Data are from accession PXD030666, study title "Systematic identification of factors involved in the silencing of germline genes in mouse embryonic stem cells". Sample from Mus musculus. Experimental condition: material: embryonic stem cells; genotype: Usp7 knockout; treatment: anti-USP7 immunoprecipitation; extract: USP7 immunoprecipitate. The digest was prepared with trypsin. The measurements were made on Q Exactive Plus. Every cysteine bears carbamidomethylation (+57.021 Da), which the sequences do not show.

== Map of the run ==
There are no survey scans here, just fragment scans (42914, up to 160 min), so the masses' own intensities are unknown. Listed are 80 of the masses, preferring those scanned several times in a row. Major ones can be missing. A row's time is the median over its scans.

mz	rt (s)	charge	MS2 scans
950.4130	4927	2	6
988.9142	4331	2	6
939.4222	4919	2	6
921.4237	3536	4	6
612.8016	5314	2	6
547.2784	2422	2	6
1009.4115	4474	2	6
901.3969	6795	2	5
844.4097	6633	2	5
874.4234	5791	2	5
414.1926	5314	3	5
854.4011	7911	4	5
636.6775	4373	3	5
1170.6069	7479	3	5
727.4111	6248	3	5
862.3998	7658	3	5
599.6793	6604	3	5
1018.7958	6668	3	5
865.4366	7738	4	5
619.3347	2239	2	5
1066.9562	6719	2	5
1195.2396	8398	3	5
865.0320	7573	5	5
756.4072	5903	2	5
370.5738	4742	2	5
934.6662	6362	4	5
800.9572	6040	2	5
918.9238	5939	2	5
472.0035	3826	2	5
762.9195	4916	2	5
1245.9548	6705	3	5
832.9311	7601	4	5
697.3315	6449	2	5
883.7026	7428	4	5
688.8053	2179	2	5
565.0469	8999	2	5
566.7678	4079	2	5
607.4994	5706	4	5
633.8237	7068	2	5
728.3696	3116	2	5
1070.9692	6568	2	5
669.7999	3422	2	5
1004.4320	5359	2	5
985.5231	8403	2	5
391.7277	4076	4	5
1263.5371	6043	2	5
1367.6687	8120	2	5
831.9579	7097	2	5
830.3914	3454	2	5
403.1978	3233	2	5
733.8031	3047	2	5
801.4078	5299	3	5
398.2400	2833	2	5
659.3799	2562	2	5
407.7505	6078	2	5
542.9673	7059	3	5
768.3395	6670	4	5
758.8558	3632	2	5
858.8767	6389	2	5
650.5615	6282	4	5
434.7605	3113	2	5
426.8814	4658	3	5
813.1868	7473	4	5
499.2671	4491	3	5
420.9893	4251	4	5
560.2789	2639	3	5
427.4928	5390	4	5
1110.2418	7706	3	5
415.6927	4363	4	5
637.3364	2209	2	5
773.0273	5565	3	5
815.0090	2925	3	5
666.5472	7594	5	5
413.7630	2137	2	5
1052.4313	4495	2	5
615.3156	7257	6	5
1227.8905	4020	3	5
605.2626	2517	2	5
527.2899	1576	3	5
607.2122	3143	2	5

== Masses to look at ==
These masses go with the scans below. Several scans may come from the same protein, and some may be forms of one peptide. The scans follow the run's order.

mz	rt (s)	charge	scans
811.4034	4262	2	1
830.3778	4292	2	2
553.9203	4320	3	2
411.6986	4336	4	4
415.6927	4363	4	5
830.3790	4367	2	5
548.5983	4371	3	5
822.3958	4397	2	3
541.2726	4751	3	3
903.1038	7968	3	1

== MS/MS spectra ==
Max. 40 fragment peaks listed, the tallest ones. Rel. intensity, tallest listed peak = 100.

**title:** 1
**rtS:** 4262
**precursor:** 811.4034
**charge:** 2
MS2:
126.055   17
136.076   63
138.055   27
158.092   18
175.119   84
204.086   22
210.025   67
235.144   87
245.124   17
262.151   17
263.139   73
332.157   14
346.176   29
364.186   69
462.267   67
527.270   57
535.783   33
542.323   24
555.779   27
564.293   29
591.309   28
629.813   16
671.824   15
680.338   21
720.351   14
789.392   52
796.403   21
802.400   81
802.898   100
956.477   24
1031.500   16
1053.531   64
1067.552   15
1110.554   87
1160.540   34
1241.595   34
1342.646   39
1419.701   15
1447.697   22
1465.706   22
Peptide matches:
1) VYTMGPPREELSSR (99%)
What each peak is:
136.08: imm(Y)
158.09: y1-NH3
175.12: y1
235.14: a2
262.15: y2
263.14: b2
332.16: y3-NH3
346.18: b3-H2O
364.19: b3
462.27: y4
527.27: y9-NH3²⁺
535.78: y9²⁺
555.78: y10-NH3²⁺
564.29: y10²⁺
591.31: y5
629.81: y11²⁺
671.82: b12-H2O²⁺
680.34: y12²⁺
720.35: y6
802.40: p-H2O²⁺
802.90: p-H2O²⁺+i
956.48: y8-NH3
1031.50: b9
1053.53: y9-NH3
1110.55: y10-NH3
1160.54: b10
1241.60: y11-NH3
1342.65: b12-H2O
1419.70: a13
1447.70: b13

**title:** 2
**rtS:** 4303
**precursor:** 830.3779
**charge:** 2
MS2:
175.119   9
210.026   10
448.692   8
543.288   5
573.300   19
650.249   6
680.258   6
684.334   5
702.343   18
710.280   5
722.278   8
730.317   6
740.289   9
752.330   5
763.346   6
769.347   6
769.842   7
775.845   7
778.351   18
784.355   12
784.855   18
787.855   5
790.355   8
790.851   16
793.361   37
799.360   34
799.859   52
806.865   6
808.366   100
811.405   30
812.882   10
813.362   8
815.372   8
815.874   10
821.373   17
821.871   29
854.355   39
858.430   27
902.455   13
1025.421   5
Peptide matches:
1) VYTMGPPREELSSR with a calcium ion in place of two protons (+37.947 Da) (unlocalised) (40%)
What each peak is:
175.12: y1
448.69: y7-H2O²⁺
740.29: y6-H2O
821.37: p-H2O²⁺
821.87: p-NH3²⁺
902.46: b8

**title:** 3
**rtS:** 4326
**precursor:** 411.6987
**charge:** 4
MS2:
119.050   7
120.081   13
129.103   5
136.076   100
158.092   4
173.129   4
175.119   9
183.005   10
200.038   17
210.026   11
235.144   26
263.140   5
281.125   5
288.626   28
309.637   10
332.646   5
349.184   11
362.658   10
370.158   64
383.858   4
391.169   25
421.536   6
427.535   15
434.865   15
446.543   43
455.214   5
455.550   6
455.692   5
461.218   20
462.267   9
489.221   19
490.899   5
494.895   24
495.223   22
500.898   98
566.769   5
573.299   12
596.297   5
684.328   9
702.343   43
Peptide matches:
1) VYTMGPPREELSSR + a sodium ion in place of a proton (+21.982 Da) (site open) (30%)
What each peak is:
136.08: imm(Y)
158.09: y1-NH3
175.12: y1
235.14: a2
263.14: b2
349.18: y3
362.66: y6-H2O²⁺
383.86: y10³⁺
427.54: y11³⁺
461.22: y12³⁺
462.27: y4
495.22: b4
566.77: y10-NH3²⁺
573.30: y5-H2O

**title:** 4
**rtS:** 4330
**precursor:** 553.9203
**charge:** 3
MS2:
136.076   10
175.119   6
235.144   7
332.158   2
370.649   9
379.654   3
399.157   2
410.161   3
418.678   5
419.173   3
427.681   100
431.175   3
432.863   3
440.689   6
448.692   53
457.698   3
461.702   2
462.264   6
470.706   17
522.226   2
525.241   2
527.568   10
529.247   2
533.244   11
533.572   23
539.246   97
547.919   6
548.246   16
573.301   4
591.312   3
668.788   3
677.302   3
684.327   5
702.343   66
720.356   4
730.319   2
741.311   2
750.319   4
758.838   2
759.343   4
Peptide matches:
1) VYTMGPPREELSSR with a calcium ion in place of two protons (+37.947 Da) (unlocalised) (40%)
What each peak is:
136.08: imm(Y)
175.12: y1
235.14: a2
332.16: y3-NH3
370.65: y6-H2O²⁺
379.65: y6²⁺
432.86: y11³⁺
462.26: y4
547.92: p-H2O³⁺
548.25: p-NH3³⁺
573.30: y5-H2O
591.31: y5

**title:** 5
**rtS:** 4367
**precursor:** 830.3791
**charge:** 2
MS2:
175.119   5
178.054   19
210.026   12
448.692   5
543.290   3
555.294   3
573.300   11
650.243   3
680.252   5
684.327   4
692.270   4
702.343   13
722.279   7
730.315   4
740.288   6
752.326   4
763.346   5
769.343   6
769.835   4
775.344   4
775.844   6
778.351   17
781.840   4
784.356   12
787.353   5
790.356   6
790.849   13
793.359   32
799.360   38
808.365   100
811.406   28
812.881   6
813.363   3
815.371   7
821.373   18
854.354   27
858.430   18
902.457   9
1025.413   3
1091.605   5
Peptide matches:
1) VYTMGPPREELSSR with a calcium ion in place of two protons (+37.947 Da); the site is not settled (40%)
What each peak is:
175.12: y1
448.69: y7-H2O²⁺
573.30: y5-H2O
740.29: y6-H2O
821.37: p-H2O²⁺
902.46: b8

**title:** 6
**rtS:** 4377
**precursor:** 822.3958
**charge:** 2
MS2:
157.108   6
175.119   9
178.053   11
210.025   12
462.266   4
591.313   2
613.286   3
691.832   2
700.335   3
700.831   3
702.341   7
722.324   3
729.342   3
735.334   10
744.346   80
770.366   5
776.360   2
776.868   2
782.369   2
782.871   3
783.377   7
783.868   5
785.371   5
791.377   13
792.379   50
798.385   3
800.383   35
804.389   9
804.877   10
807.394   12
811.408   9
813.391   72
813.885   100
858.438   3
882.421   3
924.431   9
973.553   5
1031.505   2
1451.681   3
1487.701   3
Peptide matches: unassigned

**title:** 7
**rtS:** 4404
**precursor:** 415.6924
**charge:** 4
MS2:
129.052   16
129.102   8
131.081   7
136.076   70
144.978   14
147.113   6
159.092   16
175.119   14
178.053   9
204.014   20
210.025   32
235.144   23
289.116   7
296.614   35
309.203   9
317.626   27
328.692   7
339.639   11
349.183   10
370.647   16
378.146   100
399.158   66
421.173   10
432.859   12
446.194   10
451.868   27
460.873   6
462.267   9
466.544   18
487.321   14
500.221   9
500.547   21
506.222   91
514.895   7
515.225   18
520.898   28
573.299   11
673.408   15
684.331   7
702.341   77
Peptide matches:
1) VYTMGPPREELSSR, carrying a calcium ion in place of two protons (+37.947 Da) at an undetermined site (70%)
What each peak is:
136.08: imm(Y)
175.12: y1
235.14: a2
349.18: y3
370.65: y6-H2O²⁺
432.86: y11³⁺
462.27: y4
466.54: y12³⁺
520.90: y13³⁺

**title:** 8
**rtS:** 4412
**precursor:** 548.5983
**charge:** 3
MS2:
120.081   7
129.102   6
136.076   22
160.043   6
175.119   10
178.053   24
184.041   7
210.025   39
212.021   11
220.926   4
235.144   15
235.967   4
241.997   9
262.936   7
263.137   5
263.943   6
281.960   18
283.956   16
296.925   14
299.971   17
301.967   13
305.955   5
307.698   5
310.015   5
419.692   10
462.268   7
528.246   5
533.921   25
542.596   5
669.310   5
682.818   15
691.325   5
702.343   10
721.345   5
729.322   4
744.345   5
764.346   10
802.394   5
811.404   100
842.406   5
Peptide matches:
1) VYTMGPPREELSSR with a sodium ion in place of a proton (+21.982 Da); the site is not settled (30%)
What each peak is:
136.08: imm(Y)
175.12: y1
235.14: a2
263.14: b2
462.27: y4
542.60: p-H2O³⁺
682.82: b12-H2O²⁺
691.33: y12²⁺
764.35: y13-NH3²⁺

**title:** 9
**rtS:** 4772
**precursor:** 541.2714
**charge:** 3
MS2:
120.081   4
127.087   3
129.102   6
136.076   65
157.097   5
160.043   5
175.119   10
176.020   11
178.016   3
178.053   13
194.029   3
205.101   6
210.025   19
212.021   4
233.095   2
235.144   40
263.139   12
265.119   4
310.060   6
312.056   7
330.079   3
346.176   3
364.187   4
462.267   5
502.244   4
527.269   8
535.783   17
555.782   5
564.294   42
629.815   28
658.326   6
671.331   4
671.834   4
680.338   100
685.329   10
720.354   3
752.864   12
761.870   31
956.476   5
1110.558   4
Same neutral mass as scan 1, in a different charge state, but 8 min later. Shared peaks include that scan's b3, y1, y4, y6, y9²⁺, y10²⁺, y11²⁺ and y12²⁺.
Peptide matches:
1) VYTMGPPREELSSR (99%)
What each peak is:
136.08: imm(Y)
175.12: y1
205.10: internal TM-CO
233.10: internal TM
235.14: a2
263.14: b2
265.12: internal YT
346.18: b3-H2O
364.19: b3
462.27: y4
527.27: y9-NH3²⁺
535.78: y9²⁺
555.78: y10-NH3²⁺
564.29: y10²⁺
629.82: y11²⁺
671.33: y12-H2O²⁺
671.83: y12-H2O²⁺+i
680.34: y12²⁺
720.35: y6
752.86: y13-H2O²⁺
761.87: y13²⁺
956.48: y8-NH3
1110.56: y10-NH3

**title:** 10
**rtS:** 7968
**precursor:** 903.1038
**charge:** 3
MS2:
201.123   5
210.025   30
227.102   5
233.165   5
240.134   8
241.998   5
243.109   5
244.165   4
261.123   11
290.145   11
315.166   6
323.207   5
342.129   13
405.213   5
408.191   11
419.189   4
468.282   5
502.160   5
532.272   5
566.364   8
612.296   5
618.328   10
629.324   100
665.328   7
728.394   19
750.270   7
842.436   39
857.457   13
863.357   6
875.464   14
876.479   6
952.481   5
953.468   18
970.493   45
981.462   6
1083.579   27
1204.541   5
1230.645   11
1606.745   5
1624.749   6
Peptide matches:
1) EKPYFPIPEDCTFIQNVPLEDR (99%)
From: Heterogeneous nuclear ribonucleoprotein U (Hnrnpu, Q8VEK3)
What each peak is:
227.10: internal PE
240.13: b2-H2O
243.11: internal QN
261.12: internal PY
290.15: y2
315.17: y5²⁺
342.13: internal PED
408.19: internal PYF
419.19: y3
502.16: internal PEDC
532.27: y4
612.30: y5-NH3
618.33: internal PYFPI
629.32: y5
665.33: b5
728.39: y6
750.27: internal PEDCTF
842.44: y7
857.46: b7-H2O
875.46: b7
952.48: y8-H2O
953.47: y8-NH3
970.49: y8
981.46: b16-H2O²⁺
1083.58: y9
1230.65: y10
1606.75: y13

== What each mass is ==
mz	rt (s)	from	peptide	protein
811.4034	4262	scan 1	VYTMGPPREELSSR	-
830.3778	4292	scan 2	VYTMGPPREELSSR with a calcium ion in place of two protons (+37.947 Da) (unlocalised) (only a guess)	-
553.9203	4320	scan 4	VYTMGPPREELSSR with a calcium ion in place of two protons (+37.947 Da) (unlocalised) (only a guess)	-
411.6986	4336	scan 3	VYTMGPPREELSSR plus a sodium ion in place of a proton (+21.982 Da), site not determined (only a guess)	-
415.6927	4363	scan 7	VYTMGPPREELSSR with a calcium ion in place of two protons (+37.947 Da) (unlocalised) (uncertain)	-
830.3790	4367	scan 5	VYTMGPPREELSSR + a calcium ion in place of two protons (+37.947 Da) (site open) (only a guess)	-
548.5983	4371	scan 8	VYTMGPPREELSSR plus a sodium ion in place of a proton (+21.982 Da), site not determined (only a guess)	-
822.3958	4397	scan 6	unknown	-
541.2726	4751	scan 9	VYTMGPPREELSSR	-
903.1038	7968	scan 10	EKPYFPIPEDCTFIQNVPLEDR	Hnrnpu